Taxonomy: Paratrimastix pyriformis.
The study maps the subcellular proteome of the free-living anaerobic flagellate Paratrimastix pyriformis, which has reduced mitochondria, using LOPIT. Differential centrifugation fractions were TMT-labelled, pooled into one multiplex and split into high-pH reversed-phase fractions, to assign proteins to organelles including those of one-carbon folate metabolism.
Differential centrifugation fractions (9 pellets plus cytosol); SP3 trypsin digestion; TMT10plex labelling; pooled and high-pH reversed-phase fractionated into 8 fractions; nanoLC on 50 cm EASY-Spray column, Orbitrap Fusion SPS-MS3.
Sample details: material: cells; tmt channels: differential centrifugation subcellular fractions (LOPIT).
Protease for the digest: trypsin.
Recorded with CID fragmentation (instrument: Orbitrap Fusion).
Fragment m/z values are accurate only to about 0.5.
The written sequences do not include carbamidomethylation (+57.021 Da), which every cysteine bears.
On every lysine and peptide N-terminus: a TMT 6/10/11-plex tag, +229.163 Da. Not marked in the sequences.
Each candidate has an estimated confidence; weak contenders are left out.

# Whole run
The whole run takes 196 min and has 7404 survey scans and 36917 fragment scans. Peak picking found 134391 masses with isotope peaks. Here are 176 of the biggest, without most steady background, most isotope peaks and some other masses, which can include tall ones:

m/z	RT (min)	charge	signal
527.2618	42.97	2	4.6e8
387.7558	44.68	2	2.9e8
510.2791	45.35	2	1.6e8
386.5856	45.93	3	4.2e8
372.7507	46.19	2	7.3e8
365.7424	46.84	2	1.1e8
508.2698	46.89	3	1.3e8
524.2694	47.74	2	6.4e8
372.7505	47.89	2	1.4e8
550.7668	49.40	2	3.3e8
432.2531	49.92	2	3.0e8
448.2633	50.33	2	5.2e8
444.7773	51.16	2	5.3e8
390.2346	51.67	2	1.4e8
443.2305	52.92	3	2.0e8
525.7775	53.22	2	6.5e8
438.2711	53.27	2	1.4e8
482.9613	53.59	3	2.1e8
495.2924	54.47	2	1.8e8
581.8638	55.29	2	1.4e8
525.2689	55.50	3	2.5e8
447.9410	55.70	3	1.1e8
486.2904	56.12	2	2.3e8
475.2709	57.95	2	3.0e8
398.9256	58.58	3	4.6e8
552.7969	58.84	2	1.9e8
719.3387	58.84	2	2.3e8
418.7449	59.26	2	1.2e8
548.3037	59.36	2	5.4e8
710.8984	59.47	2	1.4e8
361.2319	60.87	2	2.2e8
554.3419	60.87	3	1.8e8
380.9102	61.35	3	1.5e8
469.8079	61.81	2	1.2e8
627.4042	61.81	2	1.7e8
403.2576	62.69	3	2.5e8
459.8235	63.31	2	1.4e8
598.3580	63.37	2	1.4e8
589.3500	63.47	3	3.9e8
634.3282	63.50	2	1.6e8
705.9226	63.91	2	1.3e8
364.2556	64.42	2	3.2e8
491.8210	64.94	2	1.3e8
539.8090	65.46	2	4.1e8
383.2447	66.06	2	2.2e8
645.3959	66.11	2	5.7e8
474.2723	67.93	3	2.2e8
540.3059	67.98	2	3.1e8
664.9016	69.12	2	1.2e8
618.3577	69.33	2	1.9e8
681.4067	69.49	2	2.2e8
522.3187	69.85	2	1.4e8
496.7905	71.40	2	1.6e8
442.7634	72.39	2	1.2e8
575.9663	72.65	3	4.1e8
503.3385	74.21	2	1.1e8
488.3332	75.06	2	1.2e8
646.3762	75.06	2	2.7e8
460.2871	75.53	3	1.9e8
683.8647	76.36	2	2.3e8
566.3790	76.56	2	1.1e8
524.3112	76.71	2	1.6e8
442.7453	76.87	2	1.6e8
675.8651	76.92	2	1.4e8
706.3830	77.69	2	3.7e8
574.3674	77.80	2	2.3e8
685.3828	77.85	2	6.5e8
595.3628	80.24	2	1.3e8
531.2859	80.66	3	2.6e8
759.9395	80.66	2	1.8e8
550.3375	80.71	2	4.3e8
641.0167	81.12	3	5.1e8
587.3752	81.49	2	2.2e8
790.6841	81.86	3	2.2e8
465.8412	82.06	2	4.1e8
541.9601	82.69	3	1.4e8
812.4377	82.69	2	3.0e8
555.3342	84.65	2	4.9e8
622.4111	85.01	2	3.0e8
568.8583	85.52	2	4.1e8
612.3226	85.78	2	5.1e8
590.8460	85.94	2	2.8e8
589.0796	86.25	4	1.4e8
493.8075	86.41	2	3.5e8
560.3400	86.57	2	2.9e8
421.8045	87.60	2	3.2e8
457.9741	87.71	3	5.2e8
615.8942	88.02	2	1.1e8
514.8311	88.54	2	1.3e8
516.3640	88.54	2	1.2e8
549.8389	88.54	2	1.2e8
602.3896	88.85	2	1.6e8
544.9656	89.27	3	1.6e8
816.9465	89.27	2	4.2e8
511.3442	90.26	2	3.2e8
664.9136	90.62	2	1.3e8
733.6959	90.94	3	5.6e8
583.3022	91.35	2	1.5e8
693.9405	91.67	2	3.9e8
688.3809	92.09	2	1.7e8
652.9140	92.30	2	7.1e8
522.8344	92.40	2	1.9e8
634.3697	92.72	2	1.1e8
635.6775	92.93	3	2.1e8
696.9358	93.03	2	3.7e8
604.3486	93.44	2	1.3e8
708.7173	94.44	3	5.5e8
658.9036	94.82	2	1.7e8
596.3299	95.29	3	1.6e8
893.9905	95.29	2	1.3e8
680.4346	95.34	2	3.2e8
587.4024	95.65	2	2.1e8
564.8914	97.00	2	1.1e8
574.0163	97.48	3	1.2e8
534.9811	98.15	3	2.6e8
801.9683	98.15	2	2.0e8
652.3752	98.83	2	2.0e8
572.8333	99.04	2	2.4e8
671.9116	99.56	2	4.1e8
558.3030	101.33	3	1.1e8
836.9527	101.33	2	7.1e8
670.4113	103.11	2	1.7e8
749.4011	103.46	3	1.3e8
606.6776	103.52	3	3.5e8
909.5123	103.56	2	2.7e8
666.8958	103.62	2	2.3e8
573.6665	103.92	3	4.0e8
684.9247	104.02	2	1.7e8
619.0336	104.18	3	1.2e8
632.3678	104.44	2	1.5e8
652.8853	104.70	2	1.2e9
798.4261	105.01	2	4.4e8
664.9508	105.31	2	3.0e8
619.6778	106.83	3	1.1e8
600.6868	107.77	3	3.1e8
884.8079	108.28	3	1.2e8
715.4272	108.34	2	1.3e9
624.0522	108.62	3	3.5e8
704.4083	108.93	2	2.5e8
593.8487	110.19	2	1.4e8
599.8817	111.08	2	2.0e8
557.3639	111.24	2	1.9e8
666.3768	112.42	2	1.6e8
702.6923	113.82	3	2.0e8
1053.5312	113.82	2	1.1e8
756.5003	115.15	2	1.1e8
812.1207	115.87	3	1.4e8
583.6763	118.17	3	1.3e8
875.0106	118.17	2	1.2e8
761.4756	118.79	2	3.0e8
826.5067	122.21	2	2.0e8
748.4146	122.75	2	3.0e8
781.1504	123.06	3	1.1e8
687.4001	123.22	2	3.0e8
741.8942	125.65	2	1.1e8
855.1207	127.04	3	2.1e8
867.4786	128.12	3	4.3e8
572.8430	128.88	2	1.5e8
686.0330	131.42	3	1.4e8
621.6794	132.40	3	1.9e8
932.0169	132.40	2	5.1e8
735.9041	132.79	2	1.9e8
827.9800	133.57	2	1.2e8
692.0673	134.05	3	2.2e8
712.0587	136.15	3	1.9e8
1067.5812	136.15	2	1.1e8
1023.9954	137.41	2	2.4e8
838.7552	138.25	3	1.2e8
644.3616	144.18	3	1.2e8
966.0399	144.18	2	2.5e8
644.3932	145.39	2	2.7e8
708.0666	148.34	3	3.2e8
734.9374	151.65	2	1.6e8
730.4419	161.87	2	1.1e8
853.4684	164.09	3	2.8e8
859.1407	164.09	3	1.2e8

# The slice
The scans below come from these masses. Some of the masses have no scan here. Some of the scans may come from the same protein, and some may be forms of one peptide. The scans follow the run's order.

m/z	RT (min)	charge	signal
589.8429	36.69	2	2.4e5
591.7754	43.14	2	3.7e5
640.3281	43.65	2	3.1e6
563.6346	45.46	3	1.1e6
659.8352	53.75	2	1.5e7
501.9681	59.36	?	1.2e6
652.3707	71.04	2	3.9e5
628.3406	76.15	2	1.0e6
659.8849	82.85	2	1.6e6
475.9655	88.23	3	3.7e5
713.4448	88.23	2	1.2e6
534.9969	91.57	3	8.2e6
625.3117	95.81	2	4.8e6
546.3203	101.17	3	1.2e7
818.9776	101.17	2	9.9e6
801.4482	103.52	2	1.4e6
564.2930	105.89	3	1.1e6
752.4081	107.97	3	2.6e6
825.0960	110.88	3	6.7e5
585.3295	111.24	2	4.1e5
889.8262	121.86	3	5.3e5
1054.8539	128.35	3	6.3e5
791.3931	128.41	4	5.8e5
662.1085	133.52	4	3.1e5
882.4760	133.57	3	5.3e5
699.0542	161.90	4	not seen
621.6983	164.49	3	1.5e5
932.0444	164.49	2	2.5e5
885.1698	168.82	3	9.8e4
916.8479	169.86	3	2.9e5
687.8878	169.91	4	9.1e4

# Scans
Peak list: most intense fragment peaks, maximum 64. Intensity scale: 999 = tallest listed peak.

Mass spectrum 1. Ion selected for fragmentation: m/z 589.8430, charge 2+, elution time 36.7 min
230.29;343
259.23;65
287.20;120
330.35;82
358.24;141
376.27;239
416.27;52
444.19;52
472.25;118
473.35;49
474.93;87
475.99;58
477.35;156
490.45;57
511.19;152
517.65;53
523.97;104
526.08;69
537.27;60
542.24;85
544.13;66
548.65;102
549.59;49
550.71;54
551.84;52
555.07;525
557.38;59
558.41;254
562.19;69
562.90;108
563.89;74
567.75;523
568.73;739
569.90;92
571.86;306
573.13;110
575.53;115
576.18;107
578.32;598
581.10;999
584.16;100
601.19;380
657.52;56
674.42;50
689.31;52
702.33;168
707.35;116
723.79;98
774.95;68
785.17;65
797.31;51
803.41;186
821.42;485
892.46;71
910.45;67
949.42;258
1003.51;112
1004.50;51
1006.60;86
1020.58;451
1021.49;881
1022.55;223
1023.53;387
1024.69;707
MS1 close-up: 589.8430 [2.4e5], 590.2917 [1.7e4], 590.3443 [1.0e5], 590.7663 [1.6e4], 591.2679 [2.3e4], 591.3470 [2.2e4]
Peptide candidates:
1. GANETTK, very strong
Peak annotations:
a1	259.23
b1	287.20
a2	330.35
b2	358.24
y1	376.27
a3	444.19
b3	472.25
b3 M+1	473.35
y2	477.35
y3	578.32
precursor-H2O++	581.10
b4	601.19
a5	674.42
y4-H2O	689.31
b5	702.33
y4	707.35
b6	803.41
y5	821.42
y6	892.46

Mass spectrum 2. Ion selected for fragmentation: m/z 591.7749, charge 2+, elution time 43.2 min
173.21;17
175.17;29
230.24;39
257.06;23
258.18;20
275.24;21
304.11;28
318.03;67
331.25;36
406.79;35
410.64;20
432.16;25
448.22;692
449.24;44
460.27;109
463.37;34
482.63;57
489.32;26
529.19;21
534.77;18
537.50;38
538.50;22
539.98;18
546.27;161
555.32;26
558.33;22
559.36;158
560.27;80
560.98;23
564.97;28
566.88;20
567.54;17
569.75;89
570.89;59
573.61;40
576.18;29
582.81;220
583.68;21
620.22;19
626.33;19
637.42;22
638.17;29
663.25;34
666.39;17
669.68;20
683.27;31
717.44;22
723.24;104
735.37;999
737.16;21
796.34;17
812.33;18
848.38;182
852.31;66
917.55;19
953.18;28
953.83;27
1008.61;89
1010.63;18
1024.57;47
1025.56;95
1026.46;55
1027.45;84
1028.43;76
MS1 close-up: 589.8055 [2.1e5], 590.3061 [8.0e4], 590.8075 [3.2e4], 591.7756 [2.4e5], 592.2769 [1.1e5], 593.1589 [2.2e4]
Peptide candidates:
1. TECDICR, very strong
Peak annotations:
y1	175.17
y2-NH3	318.03
b1	331.25
y3	448.22
y3 M+1	449.24
b2	460.27
y4-NH3	546.27
precursor-H2O++	582.81
b4-H2O	717.44
y5	723.24
b4	735.37
b5	848.38
y6	852.31
b6	1008.61

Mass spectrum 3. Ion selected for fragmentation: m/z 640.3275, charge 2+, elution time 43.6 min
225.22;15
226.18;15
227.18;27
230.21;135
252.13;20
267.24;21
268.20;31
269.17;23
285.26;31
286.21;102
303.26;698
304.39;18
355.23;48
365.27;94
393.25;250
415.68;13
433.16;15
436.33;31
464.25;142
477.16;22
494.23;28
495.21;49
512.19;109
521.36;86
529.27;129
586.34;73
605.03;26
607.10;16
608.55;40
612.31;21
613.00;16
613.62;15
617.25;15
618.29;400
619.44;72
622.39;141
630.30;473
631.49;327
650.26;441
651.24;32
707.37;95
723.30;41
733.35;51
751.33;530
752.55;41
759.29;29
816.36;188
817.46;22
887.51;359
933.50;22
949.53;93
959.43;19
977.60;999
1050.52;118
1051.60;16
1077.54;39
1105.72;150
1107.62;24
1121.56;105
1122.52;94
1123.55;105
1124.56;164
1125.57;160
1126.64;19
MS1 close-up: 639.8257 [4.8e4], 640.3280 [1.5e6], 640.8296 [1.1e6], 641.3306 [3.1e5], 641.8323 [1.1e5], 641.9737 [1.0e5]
Peptide candidates:
1. YAGETPEQR, very strong
Peak annotations:
y2-H2O	285.26
y2-NH3	286.21
y2	303.26
a1	365.27
b1	393.25
a2	436.33
b2	464.25
y4-NH3	512.19
b3	521.36
y4	529.27
y5-H2O	612.31
y5	630.30
b4	650.26
b4 M+1	651.24
a5	723.30
b5-H2O	733.35
b5	751.33
y6	759.29
y7	816.36
y7 M+1	817.46
y8	887.51
b7-H2O	959.43
b7	977.60
a8	1077.54

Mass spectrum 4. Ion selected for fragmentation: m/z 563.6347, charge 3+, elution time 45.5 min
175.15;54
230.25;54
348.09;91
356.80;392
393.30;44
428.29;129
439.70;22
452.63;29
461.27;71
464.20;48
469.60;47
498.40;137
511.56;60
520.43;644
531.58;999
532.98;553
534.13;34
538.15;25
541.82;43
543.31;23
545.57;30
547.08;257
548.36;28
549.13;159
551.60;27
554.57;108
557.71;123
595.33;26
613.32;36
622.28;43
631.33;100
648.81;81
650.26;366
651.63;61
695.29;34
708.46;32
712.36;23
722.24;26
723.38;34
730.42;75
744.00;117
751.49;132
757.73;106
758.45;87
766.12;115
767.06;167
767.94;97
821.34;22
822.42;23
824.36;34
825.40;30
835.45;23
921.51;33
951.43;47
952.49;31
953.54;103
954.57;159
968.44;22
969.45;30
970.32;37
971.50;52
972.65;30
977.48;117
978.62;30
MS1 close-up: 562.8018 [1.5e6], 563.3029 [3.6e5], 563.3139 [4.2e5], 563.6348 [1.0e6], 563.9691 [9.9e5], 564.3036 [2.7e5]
Relative to scan 3, this peptide measures about 409.24 Da heavier. Shared peaks include that scan's b1, b2, b4, b5 and b7. Shifted by that mass: that scan's y2 to 712.36 (y6 here).
Peptide candidates:
1. YAGETPEQRPGVR, strong
Peak annotations:
y1	175.15
y6++	356.80
b1	393.30
y4	428.29
b2	464.20
y9++	520.43
precursor-H2O+++	557.71
y11++	613.32
b9++	631.33
y12++	648.81
b4	650.26
b11++	708.46
y6	712.36
b5	751.49
b12++	757.73
b7	977.48
b7 M+1	978.62

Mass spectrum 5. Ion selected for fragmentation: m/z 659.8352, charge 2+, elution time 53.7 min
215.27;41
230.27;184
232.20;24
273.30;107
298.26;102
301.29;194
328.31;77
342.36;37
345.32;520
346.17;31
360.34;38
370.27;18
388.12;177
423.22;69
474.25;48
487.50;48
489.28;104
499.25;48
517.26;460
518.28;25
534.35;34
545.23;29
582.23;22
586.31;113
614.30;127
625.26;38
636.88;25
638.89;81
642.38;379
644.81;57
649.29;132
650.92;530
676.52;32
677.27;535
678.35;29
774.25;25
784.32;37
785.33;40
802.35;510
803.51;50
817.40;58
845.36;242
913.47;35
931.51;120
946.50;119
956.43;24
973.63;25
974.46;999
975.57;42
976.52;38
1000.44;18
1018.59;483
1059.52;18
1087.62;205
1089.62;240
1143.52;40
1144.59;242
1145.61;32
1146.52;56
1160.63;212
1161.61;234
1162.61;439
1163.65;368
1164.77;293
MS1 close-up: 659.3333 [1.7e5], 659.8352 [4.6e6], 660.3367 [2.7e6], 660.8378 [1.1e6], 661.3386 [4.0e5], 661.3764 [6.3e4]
Peptide candidates:
1. ASECPAELGR, very strong
Peak annotations:
y2-NH3	215.27
y2	232.20
a1 or y5++	273.30
b1	301.29
y3-NH3	328.31
y3	345.32
a2	360.34
b2-H2O	370.27
b2	388.12
y4	474.25
a3	489.28
b3-H2O	499.25
b3	517.26
b3 M+1	518.28
y5	545.23
y6-NH3	625.26
y6	642.38
a4	649.29
precursor-H2O++	650.92
b4	677.27
b4 M+1	678.35
b5	774.25
y7-H2O	784.32
y7-NH3	785.33
y7	802.35
y7 M+1	803.51
a6	817.40
b6	845.36
y8-H2O	913.47
y8	931.51
a7	946.50
b7-H2O	956.43
b7	974.46
b7 M+1	975.57
y9-H2O	1000.44
y9	1018.59
a8	1059.52
b8	1087.62
b9	1144.59
b9 M+1	1145.61

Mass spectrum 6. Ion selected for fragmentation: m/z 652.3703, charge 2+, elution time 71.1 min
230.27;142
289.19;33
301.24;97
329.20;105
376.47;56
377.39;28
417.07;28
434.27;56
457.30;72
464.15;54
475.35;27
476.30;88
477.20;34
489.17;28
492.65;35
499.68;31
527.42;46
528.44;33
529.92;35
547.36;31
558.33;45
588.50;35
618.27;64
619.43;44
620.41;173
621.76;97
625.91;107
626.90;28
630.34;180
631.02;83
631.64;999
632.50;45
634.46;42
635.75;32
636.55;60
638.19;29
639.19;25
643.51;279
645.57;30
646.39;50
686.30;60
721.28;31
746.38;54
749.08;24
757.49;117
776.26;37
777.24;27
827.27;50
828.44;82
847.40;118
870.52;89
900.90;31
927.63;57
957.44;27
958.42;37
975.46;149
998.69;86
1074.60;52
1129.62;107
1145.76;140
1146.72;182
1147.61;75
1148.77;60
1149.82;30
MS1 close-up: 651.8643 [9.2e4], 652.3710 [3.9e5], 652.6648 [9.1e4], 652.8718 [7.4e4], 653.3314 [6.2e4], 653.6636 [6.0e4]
Peptide candidates:
1. VQTQALGAMR, very strong
Peak annotations:
y2-NH3	289.19
a1	301.24
b1	329.20
y4-NH3	417.07
y4	434.27
b2	457.30
y5	547.36
b3	558.33
y6	618.27
precursor-H2O++	643.51
b4	686.30
y7	746.38
b5	757.49
y8	847.40
b6	870.52
b7	927.63
y9-H2O	957.44
y9-NH3	958.42
y9	975.46
b8	998.69
b9	1129.62

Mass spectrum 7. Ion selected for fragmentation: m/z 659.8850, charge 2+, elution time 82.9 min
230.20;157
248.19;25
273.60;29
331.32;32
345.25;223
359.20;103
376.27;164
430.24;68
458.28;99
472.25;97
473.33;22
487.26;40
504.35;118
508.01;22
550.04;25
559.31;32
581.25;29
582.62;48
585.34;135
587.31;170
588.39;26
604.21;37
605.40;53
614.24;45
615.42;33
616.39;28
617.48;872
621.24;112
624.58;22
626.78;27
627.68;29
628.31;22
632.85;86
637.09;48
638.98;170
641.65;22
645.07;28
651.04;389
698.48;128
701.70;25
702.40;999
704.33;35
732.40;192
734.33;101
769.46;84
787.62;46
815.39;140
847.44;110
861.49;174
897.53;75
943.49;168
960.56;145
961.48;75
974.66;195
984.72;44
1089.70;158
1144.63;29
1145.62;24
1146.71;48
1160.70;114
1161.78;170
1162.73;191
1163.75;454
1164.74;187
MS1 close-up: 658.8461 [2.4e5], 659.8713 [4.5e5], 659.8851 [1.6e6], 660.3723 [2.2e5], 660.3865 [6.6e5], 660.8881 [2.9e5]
Peptide candidates:
1. DIEDLQK, very strong
Peak annotations:
b1	345.25
y1-NH3	359.20
y1	376.27
a2	430.24
b2	458.28
y2-NH3	487.26
y2	504.35
a3	559.31
b3	587.31
b3 M+1	588.39
y3	617.48
precursor-H2O++	651.04
b4	702.40
y4	732.40
b5	815.39
y5	861.49
b6	943.49
y6	974.66

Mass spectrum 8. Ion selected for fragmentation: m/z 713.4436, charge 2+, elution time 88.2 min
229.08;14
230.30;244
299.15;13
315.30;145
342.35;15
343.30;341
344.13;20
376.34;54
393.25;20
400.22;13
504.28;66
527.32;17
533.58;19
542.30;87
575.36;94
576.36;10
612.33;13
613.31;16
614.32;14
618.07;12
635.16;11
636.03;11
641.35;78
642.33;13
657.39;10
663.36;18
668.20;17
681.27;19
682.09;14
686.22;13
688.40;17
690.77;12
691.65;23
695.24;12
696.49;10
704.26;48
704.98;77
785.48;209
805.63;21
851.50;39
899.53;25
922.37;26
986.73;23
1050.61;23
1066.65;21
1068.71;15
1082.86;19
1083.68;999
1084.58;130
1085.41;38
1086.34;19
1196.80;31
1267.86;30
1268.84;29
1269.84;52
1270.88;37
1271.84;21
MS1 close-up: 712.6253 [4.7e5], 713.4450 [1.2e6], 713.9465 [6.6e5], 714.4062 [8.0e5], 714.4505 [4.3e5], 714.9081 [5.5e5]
Peptide candidates:
1. IPSNPIAQK, very strong
Peak annotations:
a1	315.30
b1	343.30
y1	376.34
y5++	393.25
y2	504.28
y8++	542.30
y3	575.36
y3 M+1	576.36
b4	641.35
b4 M+1	642.33
y5	785.48
b6	851.50
y6	899.53
b8	1050.61
y8-NH3	1066.65
y8	1083.68
y8 M+1	1084.58

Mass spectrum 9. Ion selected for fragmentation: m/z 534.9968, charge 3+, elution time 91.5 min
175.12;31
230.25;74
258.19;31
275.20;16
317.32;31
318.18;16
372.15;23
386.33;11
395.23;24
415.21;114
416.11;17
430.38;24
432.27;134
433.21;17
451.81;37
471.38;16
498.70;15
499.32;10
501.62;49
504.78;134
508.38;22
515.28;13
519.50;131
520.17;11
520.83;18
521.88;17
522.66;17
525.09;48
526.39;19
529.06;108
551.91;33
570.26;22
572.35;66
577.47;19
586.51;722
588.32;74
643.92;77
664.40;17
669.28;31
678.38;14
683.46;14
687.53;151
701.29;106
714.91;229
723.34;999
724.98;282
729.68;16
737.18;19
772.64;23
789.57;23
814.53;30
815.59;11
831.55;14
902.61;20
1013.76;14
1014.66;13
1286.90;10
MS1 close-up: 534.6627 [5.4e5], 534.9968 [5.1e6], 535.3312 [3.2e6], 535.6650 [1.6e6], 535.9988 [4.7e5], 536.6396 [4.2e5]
Peptide candidates:
1. SLASILKPCR, very strong
Peak annotations:
y1	175.12
b1	317.32
y4++	395.23
y3-NH3	415.21
y3-NH3 M+1	416.11
b2	430.38
y3	432.27
y3 M+1	433.21
y5++	451.81
y6++	508.38
precursor-H2O+++	529.06
y7++	551.91
b4-H2O	570.26
b7++	586.51
b4	588.32
y9++	643.92
b5	701.29
b9++	714.91
y4	789.57
b6	814.53
b6 M+1	815.59

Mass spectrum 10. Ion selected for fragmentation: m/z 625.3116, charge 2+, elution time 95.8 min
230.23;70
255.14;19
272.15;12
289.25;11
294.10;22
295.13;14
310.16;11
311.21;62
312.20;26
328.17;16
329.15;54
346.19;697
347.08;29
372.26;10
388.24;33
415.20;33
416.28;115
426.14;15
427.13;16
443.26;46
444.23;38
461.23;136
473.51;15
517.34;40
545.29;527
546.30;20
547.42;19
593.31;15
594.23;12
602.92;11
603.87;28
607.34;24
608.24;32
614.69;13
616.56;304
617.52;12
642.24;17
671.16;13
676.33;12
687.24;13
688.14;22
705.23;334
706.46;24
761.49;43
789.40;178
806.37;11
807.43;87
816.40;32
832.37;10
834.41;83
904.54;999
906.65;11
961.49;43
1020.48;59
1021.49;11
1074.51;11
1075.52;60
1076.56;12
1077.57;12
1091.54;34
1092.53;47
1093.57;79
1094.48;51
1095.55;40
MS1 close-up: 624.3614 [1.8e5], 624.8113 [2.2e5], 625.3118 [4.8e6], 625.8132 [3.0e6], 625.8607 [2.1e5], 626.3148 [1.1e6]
Peptide candidates:
1. WEPFN(deam)GNR, very strong
Peak annotations:
y3-NH3	329.15
y3	346.19
a1	388.24
b1	416.28
y4-H2O	443.26
y4	461.23
a2	517.34
b2	545.29
b2 M+1	546.30
y5	608.24
precursor-H2O++	616.56
y6	705.23
a4	761.49
b4	789.40
y7-H2O	816.40
y7	834.41
b5	904.54
b6	961.49
b7	1075.52
b7 M+1	1076.56

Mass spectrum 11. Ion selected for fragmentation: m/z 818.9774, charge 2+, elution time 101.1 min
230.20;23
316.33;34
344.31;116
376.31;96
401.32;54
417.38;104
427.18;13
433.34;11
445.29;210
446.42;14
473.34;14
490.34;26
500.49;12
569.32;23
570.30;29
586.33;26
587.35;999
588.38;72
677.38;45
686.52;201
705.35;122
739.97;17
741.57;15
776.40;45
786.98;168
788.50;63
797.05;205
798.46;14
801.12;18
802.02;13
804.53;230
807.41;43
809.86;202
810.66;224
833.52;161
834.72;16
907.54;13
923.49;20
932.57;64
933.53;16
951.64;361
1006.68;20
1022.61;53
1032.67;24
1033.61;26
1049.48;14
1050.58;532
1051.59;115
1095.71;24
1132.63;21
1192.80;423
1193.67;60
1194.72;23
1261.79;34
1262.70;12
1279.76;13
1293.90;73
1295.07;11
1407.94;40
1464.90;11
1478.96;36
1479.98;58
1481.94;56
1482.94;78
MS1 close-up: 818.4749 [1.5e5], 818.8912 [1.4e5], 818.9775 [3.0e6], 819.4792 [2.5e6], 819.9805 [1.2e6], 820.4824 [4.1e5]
Peptide candidates:
1. NTPYVFVPNK, very strong
Peak annotations:
a1	316.33
b1	344.31
y1	376.31
a2 or y5++	417.38
b2	445.29
b2 M+1	446.42
y2	490.34
y3-H2O	569.32
y3-NH3	570.30
y3	587.35
y3 M+1	588.38
a4	677.38
y4	686.52
b4	705.35
a5	776.40
b5	804.53
precursor-H2O++	809.86
y5	833.52
y5 M+1	834.72
a6	923.49
y6	932.57
b6	951.64
a7	1022.61
b7-H2O	1032.67
b7-NH3	1033.61
b7	1050.58
b7 M+1	1051.59
y7	1095.71
y8	1192.80
y8 M+1	1193.67
b9	1261.79
b9 M+1	1262.70
y9	1293.90
y9 M+1	1295.07

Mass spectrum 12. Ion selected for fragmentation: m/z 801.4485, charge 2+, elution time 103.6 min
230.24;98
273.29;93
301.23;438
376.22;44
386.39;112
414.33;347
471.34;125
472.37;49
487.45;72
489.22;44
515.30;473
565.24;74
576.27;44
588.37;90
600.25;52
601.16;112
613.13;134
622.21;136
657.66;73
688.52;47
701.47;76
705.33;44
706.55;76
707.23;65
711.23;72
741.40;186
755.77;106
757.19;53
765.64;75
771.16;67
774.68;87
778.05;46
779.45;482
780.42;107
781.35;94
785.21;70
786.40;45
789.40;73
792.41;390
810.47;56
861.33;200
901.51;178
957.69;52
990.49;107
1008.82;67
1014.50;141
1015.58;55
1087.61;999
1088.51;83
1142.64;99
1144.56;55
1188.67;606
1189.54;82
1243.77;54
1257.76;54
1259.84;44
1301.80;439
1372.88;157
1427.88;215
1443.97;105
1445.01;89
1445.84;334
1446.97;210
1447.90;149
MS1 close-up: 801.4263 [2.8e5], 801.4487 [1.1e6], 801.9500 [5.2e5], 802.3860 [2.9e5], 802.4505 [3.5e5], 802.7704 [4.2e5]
Peptide candidates:
1. AITPECLQTLAR, very strong
Peak annotations:
a1	273.29
b1	301.23
a2	386.39
b2	414.33
a3	487.45
b3	515.30
y5	588.37
y6	701.47
b5	741.40
precursor-H2O++	792.41
y7	861.33
b6	901.51
y8	990.49
b7	1014.50
b7 M+1	1015.58
y9	1087.61
y9 M+1	1088.51
b8	1142.64
y10	1188.67
y10 M+1	1189.54
b9	1243.77
y11	1301.80
b11	1427.88

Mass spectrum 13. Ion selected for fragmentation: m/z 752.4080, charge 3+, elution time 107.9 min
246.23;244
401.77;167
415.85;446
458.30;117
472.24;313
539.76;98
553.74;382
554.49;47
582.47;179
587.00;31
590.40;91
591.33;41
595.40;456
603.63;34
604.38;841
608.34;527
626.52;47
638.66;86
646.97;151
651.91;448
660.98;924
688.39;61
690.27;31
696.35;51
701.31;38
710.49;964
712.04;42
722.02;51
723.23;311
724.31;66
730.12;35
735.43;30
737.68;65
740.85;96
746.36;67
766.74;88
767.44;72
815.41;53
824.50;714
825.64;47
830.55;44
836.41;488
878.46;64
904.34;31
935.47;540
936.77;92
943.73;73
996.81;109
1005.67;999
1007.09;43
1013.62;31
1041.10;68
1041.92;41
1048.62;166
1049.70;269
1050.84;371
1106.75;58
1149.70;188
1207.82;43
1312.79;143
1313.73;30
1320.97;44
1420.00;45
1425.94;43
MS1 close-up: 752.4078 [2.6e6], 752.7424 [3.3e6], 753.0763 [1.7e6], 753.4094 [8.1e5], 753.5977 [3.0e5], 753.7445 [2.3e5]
Peptide candidates:
1. KNEIYTIVLDCSDAR, very strong
Peak annotations:
y2	246.23
b3++	415.85
b4++	472.24
b5++	553.74
y5-H2O	590.40
b6++	604.38
y5	608.34
b7++	660.98
b8++	710.49
y6	723.23
y6 M+1	724.31
b10++	824.50
b3	830.55
y7	836.41
y8	935.47
b4	943.73
b13-H2O++	996.81
b13++	1005.67
b14++	1041.10
y9	1048.62
b5	1106.75
y10	1149.70
b6	1207.82
y11	1312.79
y11 M+1	1313.73
b7	1320.97
b8	1420.00

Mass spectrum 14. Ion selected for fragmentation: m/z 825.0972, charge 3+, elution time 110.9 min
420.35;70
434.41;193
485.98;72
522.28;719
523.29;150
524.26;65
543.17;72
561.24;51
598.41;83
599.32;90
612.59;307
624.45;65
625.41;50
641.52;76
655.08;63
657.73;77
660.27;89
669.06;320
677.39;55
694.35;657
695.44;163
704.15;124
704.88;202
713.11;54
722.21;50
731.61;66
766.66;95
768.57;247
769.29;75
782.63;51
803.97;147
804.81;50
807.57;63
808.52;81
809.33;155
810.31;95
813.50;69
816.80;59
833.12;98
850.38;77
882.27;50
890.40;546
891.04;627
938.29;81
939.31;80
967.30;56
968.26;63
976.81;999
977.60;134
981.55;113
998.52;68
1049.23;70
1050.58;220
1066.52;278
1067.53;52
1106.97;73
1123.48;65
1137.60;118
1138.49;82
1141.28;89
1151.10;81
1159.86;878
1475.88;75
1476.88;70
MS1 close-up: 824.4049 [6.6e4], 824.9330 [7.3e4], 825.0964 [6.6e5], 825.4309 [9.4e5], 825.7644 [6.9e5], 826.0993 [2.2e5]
Peptide candidates:
1. LAARPEMPQLAQEDGDFLSR, very strong
Peak annotations:
b6++	434.41
y4	522.28
y4 M+1	523.29
b9++	612.59
b4-NH3	624.45
b4	641.52
b10++	669.06
y6-NH3	677.39
y6	694.35
y6 M+1	695.44
b11++	704.88
b12++	768.57
y14++	803.97
y7	809.33
y7 M+1	810.31
b13++	833.12
b14++	890.40
y8	938.29
b16++	976.81
b7-NH3	981.55
b7	998.52
y9	1066.52
y9 M+1	1067.53
y10	1137.60
y10 M+1	1138.49
b19-H2O++	1141.28

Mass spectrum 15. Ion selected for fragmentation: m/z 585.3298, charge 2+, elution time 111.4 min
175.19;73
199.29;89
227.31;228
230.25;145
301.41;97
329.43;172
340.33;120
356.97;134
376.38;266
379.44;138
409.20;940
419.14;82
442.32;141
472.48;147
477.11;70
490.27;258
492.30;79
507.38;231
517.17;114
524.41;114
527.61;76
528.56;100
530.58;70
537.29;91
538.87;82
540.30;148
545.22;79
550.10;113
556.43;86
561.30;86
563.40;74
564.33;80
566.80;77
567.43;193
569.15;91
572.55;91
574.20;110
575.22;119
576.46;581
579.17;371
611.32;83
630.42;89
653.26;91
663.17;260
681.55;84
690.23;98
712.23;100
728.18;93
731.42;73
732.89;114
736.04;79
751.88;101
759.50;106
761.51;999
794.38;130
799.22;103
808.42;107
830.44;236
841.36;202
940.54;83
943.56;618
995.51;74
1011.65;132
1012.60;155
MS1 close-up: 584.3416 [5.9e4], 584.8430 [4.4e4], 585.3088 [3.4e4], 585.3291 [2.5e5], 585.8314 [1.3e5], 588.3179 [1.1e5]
Peptide candidates:
1. VLFGDFSR, strong
Peak annotations:
y1	175.19
b1	329.43
y3	409.20
b2	442.32
y4	524.41
a3	561.30
y5-H2O	563.40
precursor-H2O++	576.46
y6	728.18
b5	761.51
y7	841.36
b7	995.51

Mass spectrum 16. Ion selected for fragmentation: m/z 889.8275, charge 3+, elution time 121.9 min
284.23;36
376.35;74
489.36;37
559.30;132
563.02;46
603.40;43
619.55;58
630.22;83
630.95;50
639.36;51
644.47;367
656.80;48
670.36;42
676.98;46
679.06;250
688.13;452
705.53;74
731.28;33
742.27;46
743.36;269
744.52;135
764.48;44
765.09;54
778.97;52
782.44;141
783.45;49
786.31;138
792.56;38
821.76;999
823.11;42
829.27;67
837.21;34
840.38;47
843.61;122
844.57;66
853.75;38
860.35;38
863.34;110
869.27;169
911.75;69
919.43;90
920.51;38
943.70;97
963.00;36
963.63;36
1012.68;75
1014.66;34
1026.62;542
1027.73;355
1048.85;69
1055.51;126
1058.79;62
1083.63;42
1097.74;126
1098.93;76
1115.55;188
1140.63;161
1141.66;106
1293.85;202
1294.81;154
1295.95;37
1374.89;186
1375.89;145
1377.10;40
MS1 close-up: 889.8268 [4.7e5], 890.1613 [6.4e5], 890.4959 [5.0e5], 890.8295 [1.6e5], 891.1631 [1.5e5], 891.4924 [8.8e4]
Peptide candidates:
1. TLDALPADAPVPHGATEPLVNLAR, very strong
Peak annotations:
b3	559.30
b4 or y12-H2O++	630.22
y12++	639.36
y13-H2O++	679.06
y13++	688.13
b5	743.36
b5 M+1	744.52
y7	782.44
y7 M+1	783.45
y15++	786.31
y16++	821.76
b6	840.38
b17++	943.70
y19++	963.00
y9	1012.68
b8	1026.62
b8 M+1	1027.73
b19++	1048.85
y21++	1055.51
y10	1083.63
b9	1097.74
b9 M+1	1098.93
y11	1140.63
y11 M+1	1141.66
b11	1293.85
b11 M+1	1294.81
y13	1374.89
y13 M+1	1375.89

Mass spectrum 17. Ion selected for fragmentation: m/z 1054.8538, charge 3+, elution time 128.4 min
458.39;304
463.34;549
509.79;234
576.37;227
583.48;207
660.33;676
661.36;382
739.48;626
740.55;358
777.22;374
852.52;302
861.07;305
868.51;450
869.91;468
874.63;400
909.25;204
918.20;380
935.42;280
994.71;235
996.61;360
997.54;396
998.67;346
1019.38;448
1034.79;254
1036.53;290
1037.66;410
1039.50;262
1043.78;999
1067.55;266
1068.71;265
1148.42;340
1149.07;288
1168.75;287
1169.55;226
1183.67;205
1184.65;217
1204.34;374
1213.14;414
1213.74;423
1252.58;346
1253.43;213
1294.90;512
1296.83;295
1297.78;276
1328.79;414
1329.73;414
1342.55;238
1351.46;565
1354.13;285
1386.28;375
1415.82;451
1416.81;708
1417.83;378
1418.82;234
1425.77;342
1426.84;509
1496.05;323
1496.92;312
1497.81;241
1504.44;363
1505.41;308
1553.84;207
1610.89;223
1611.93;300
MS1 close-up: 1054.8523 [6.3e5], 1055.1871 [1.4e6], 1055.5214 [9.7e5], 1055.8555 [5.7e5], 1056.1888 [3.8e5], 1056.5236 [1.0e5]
Peptide candidates:
1. VESDFQTFLEANHSCTAQEYLSK, very strong
Peak annotations:
b2	458.39
y2	463.34
y3	576.37
b4	660.33
b4 M+1	661.36
y4	739.48
y4 M+1	740.55
y11++	777.22
y5	868.51
y13++	869.91
b13++	874.63
b14-H2O++	909.25
b14++	918.20
b6	935.42
y6	996.61
b7	1036.53
b16-H2O++	1039.50
y7	1067.55
b18++	1148.42
y8	1168.75
y8 M+1	1169.55
b8	1183.67
y19++	1252.58
b9	1296.83
b9 M+1	1297.78
y9	1328.79
y9 M+1	1329.73
y10	1415.82
b10	1425.77
b12	1610.89

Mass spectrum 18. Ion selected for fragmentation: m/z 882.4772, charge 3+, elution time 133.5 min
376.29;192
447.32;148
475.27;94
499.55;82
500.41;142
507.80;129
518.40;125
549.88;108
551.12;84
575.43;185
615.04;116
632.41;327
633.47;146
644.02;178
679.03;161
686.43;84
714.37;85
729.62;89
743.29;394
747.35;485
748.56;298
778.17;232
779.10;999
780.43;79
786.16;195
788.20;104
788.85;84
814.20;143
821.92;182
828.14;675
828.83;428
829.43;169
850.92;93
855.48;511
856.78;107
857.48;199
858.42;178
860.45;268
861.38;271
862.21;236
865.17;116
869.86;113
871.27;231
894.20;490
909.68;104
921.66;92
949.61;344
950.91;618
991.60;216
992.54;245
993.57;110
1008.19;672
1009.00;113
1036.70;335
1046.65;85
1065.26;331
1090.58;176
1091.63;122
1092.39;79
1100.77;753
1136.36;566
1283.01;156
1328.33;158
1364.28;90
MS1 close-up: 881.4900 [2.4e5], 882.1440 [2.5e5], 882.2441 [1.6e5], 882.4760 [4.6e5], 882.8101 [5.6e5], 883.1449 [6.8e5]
Peptide candidates:
1. ALWNFHVMGAQAVMLDGGAAK, very strong
Peak annotations:
y1	376.29
y2	447.32
y3	518.40
y4	575.43
b8++	615.04
y5	632.41
y5 M+1	633.47
b10++	679.03
b4	714.37
b11++	743.29
y6	747.35
b13++	828.14
y7	860.45
b5	861.38
y8	991.60
y9	1090.58
y9 M+1	1091.63

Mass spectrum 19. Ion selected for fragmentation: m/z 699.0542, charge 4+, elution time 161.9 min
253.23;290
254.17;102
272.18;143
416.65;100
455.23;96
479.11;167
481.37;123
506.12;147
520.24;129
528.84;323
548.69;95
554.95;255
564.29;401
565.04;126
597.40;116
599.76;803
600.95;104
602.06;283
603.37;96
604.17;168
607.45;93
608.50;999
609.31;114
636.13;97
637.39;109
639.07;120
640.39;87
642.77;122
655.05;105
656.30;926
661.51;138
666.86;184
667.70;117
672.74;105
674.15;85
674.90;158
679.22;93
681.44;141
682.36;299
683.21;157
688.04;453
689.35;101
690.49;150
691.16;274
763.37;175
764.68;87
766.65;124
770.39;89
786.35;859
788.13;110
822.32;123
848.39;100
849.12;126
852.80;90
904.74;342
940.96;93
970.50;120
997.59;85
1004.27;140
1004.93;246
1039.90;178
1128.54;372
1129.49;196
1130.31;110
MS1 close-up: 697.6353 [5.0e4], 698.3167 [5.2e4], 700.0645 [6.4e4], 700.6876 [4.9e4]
Peptide candidates: not identified

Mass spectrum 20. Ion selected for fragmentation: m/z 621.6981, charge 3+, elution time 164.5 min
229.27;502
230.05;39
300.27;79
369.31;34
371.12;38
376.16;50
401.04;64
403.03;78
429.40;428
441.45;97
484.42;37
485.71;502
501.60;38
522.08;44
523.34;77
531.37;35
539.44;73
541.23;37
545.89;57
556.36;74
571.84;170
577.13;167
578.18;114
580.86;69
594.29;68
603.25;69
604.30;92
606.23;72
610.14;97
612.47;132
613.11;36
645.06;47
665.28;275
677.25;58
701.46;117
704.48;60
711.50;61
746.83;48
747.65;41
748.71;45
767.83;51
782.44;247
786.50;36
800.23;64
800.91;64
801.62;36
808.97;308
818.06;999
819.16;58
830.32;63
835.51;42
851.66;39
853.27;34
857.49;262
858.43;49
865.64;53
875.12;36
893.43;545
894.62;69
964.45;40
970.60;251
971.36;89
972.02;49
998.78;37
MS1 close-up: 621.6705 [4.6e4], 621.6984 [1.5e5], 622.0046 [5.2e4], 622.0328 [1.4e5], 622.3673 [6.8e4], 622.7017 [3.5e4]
Peptide candidates:
1. ATSVLVGLPDPAAAAAPL, strong
Peak annotations:
y2	229.27
y3	300.27
b7++	429.40
b8++	485.71
b5	701.46
b13++	711.50
b15++ or b6-H2O	782.44
b16-H2O++	808.97
b16++	818.06
b7	857.49
b7 M+1	858.43
y10	893.43
y10 M+1	894.62
b8	970.60

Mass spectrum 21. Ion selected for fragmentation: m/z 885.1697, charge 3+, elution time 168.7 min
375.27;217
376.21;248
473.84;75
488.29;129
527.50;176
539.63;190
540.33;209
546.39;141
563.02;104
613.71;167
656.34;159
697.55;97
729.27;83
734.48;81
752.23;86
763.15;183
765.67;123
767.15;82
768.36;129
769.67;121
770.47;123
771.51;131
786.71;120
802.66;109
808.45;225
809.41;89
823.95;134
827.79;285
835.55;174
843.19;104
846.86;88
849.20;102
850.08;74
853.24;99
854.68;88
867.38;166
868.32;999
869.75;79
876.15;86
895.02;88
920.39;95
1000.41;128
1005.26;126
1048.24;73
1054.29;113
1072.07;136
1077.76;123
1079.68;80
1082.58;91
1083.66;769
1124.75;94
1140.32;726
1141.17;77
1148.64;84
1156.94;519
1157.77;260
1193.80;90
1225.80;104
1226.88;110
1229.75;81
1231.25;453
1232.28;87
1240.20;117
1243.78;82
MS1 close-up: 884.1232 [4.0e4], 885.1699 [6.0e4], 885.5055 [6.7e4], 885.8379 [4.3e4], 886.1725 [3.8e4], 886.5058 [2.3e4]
Peptide candidates:
1. PVIACAVLAQEGSQLSAQILSLR, strong
Peak annotations:
y3	375.27
y4	488.29
y6	729.27
y14++	765.67
b5	770.47
b14++	827.79
y8-H2O	869.75
b19++	1083.66
b9	1124.75
b20++	1140.32
b22-H2O++	1231.25
b22++	1240.20

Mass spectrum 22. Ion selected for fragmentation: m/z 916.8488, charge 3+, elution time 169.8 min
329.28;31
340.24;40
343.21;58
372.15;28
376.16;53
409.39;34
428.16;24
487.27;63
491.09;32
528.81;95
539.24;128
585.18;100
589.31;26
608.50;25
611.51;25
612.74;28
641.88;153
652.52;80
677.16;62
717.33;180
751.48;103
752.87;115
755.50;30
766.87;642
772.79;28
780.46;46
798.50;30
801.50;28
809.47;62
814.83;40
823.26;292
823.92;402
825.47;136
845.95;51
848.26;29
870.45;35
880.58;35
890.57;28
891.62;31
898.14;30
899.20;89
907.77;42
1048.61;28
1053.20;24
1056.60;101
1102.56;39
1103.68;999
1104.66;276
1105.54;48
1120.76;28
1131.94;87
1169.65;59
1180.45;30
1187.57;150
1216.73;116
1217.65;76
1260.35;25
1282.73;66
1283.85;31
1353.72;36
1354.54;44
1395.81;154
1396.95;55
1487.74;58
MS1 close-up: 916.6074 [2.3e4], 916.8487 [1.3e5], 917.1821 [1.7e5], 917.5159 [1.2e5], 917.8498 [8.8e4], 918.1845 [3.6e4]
Peptide candidates:
1. AADTEPLEILLHIPLLCEDK, very strong
Peak annotations:
b2	372.15
y1	376.16
b3	487.27
b8++	528.81
b10++	641.88
b5	717.33
b12++	766.87
y4	780.46
b13++	823.92
b8	1056.60
y7	1103.68
y7 M+1	1104.66
y17++	1131.94
b9	1169.65
b19++	1187.57
y8	1216.73
y8 M+1	1217.65
b10	1282.73
b10 M+1	1283.85
y9	1353.72
b11	1395.81
b11 M+1	1396.95

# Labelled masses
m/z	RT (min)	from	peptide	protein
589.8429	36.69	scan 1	GANETTK	13 kDa ribonucleoprotein-associated protein (A0ABQ8USA7)
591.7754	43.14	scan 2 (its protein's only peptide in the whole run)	TECDICR	Run domain Beclin-1 interacting and cysteine-rich containing protein (A0ABQ8UDF6) (rests on one peptide)
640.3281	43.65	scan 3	YAGETPEQR	Sulfurtransferase (A0ABQ8U5C7)
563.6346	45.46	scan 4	YAGETPEQRPGVR	Sulfurtransferase (A0ABQ8U5C7)
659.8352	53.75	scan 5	ASECPAELGR	Sulfurtransferase (A0ABQ8U5C7)
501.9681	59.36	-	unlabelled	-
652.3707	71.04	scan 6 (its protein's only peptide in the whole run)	VQTQALGAMR	Epidermal growth factor receptor substrate 15 (A0ABQ8U7U6) (rests on one peptide)
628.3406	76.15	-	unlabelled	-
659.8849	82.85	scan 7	DIEDLQK	Dynein light intermediate chain (A0ABQ8UMP4)
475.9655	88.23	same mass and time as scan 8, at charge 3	IPSNPIAQK	Threonylcarbamoyl-AMP synthase (A0ABQ8UN34)
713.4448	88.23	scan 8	IPSNPIAQK	Threonylcarbamoyl-AMP synthase (A0ABQ8UN34)
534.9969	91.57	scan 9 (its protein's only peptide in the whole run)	SLASILKPCR	Uncharacterized protein (A0ABQ8USX6) (rests on one peptide)
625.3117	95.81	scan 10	WEPFN(deam)GNR	Sulfurtransferase (A0ABQ8U5C7)
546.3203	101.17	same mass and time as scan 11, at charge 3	NTPYVFVPNK	13 kDa ribonucleoprotein-associated protein (A0ABQ8USA7)
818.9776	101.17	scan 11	NTPYVFVPNK	13 kDa ribonucleoprotein-associated protein (A0ABQ8USA7)
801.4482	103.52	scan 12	AITPECLQTLAR	ADP-ribosylation/crystallin J1 (A0ABQ8UE06)
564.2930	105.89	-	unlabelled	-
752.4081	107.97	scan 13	KNEIYTIVLDCSDAR	ADP-ribosylation/crystallin J1 (A0ABQ8UE06)
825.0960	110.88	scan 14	LAARPEMPQLAQEDGDFLSR	Dynein light intermediate chain (A0ABQ8UMP4)
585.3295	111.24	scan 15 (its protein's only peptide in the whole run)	VLFGDFSR	Uncharacterized protein (A0ABQ8U6Y1) (rests on one peptide)
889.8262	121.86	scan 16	TLDALPADAPVPHGATEPLVNLAR	ADP-ribosylation/crystallin J1 (A0ABQ8UE06)
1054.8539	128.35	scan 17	VESDFQTFLEANHSCTAQEYLSK	ADP-ribosylation/crystallin J1 (A0ABQ8UE06)
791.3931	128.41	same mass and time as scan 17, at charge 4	VESDFQTFLEANHSCTAQEYLSK	ADP-ribosylation/crystallin J1 (A0ABQ8UE06)
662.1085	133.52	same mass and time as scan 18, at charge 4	ALWNFHVMGAQAVMLDGGAAK	Sulfurtransferase (A0ABQ8U5C7)
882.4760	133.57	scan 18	ALWNFHVMGAQAVMLDGGAAK	Sulfurtransferase (A0ABQ8U5C7)
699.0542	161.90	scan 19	unlabelled	-
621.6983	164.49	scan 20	ATSVLVGLPDPAAAAAPL	Threonylcarbamoyl-AMP synthase (A0ABQ8UN34)
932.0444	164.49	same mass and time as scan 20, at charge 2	ATSVLVGLPDPAAAAAPL	Threonylcarbamoyl-AMP synthase (A0ABQ8UN34)
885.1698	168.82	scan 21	PVIACAVLAQEGSQLSAQILSLR	13 kDa ribonucleoprotein-associated protein (A0ABQ8USA7)
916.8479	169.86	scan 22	AADTEPLEILLHIPLLCEDK	13 kDa ribonucleoprotein-associated protein (A0ABQ8USA7)
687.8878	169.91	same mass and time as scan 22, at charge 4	AADTEPLEILLHIPLLCEDK	13 kDa ribonucleoprotein-associated protein (A0ABQ8USA7)

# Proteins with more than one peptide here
- Scans 1, 11, 21 and 22: 4 peptides of 13 kDa ribonucleoprotein-associated protein (PAPYR_1840, A0ABQ8USA7). These scans cover residues 36-42, 55-84 and 96-118 of its 126 residues.
- Scans 3, 4, 5, 10 and 18: 5 peptides of Sulfurtransferase (PAPYR_10709, A0ABQ8U5C7). These scans cover residues 95-102, 251-271, 327-339 and 422-431 of its 530 residues.
- Scans 7 and 14: 2 peptides of Dynein light intermediate chain (PAPYR_3494, A0ABQ8UMP4). These scans cover residues 54-60 and 410-429 of its 497 residues.
- Scans 8 and 20: 2 peptides of Threonylcarbamoyl-AMP synthase (PAPYR_4095, A0ABQ8UN34). These scans cover residues 132-140 and 442-459 of its 459 residues.
- Scans 12, 13, 16 and 17: 4 peptides of ADP-ribosylation/crystallin J1 (PAPYR_6986, A0ABQ8UE06). These scans cover residues 23-45, 52-66, 84-95 and 119-142 of its 627 residues.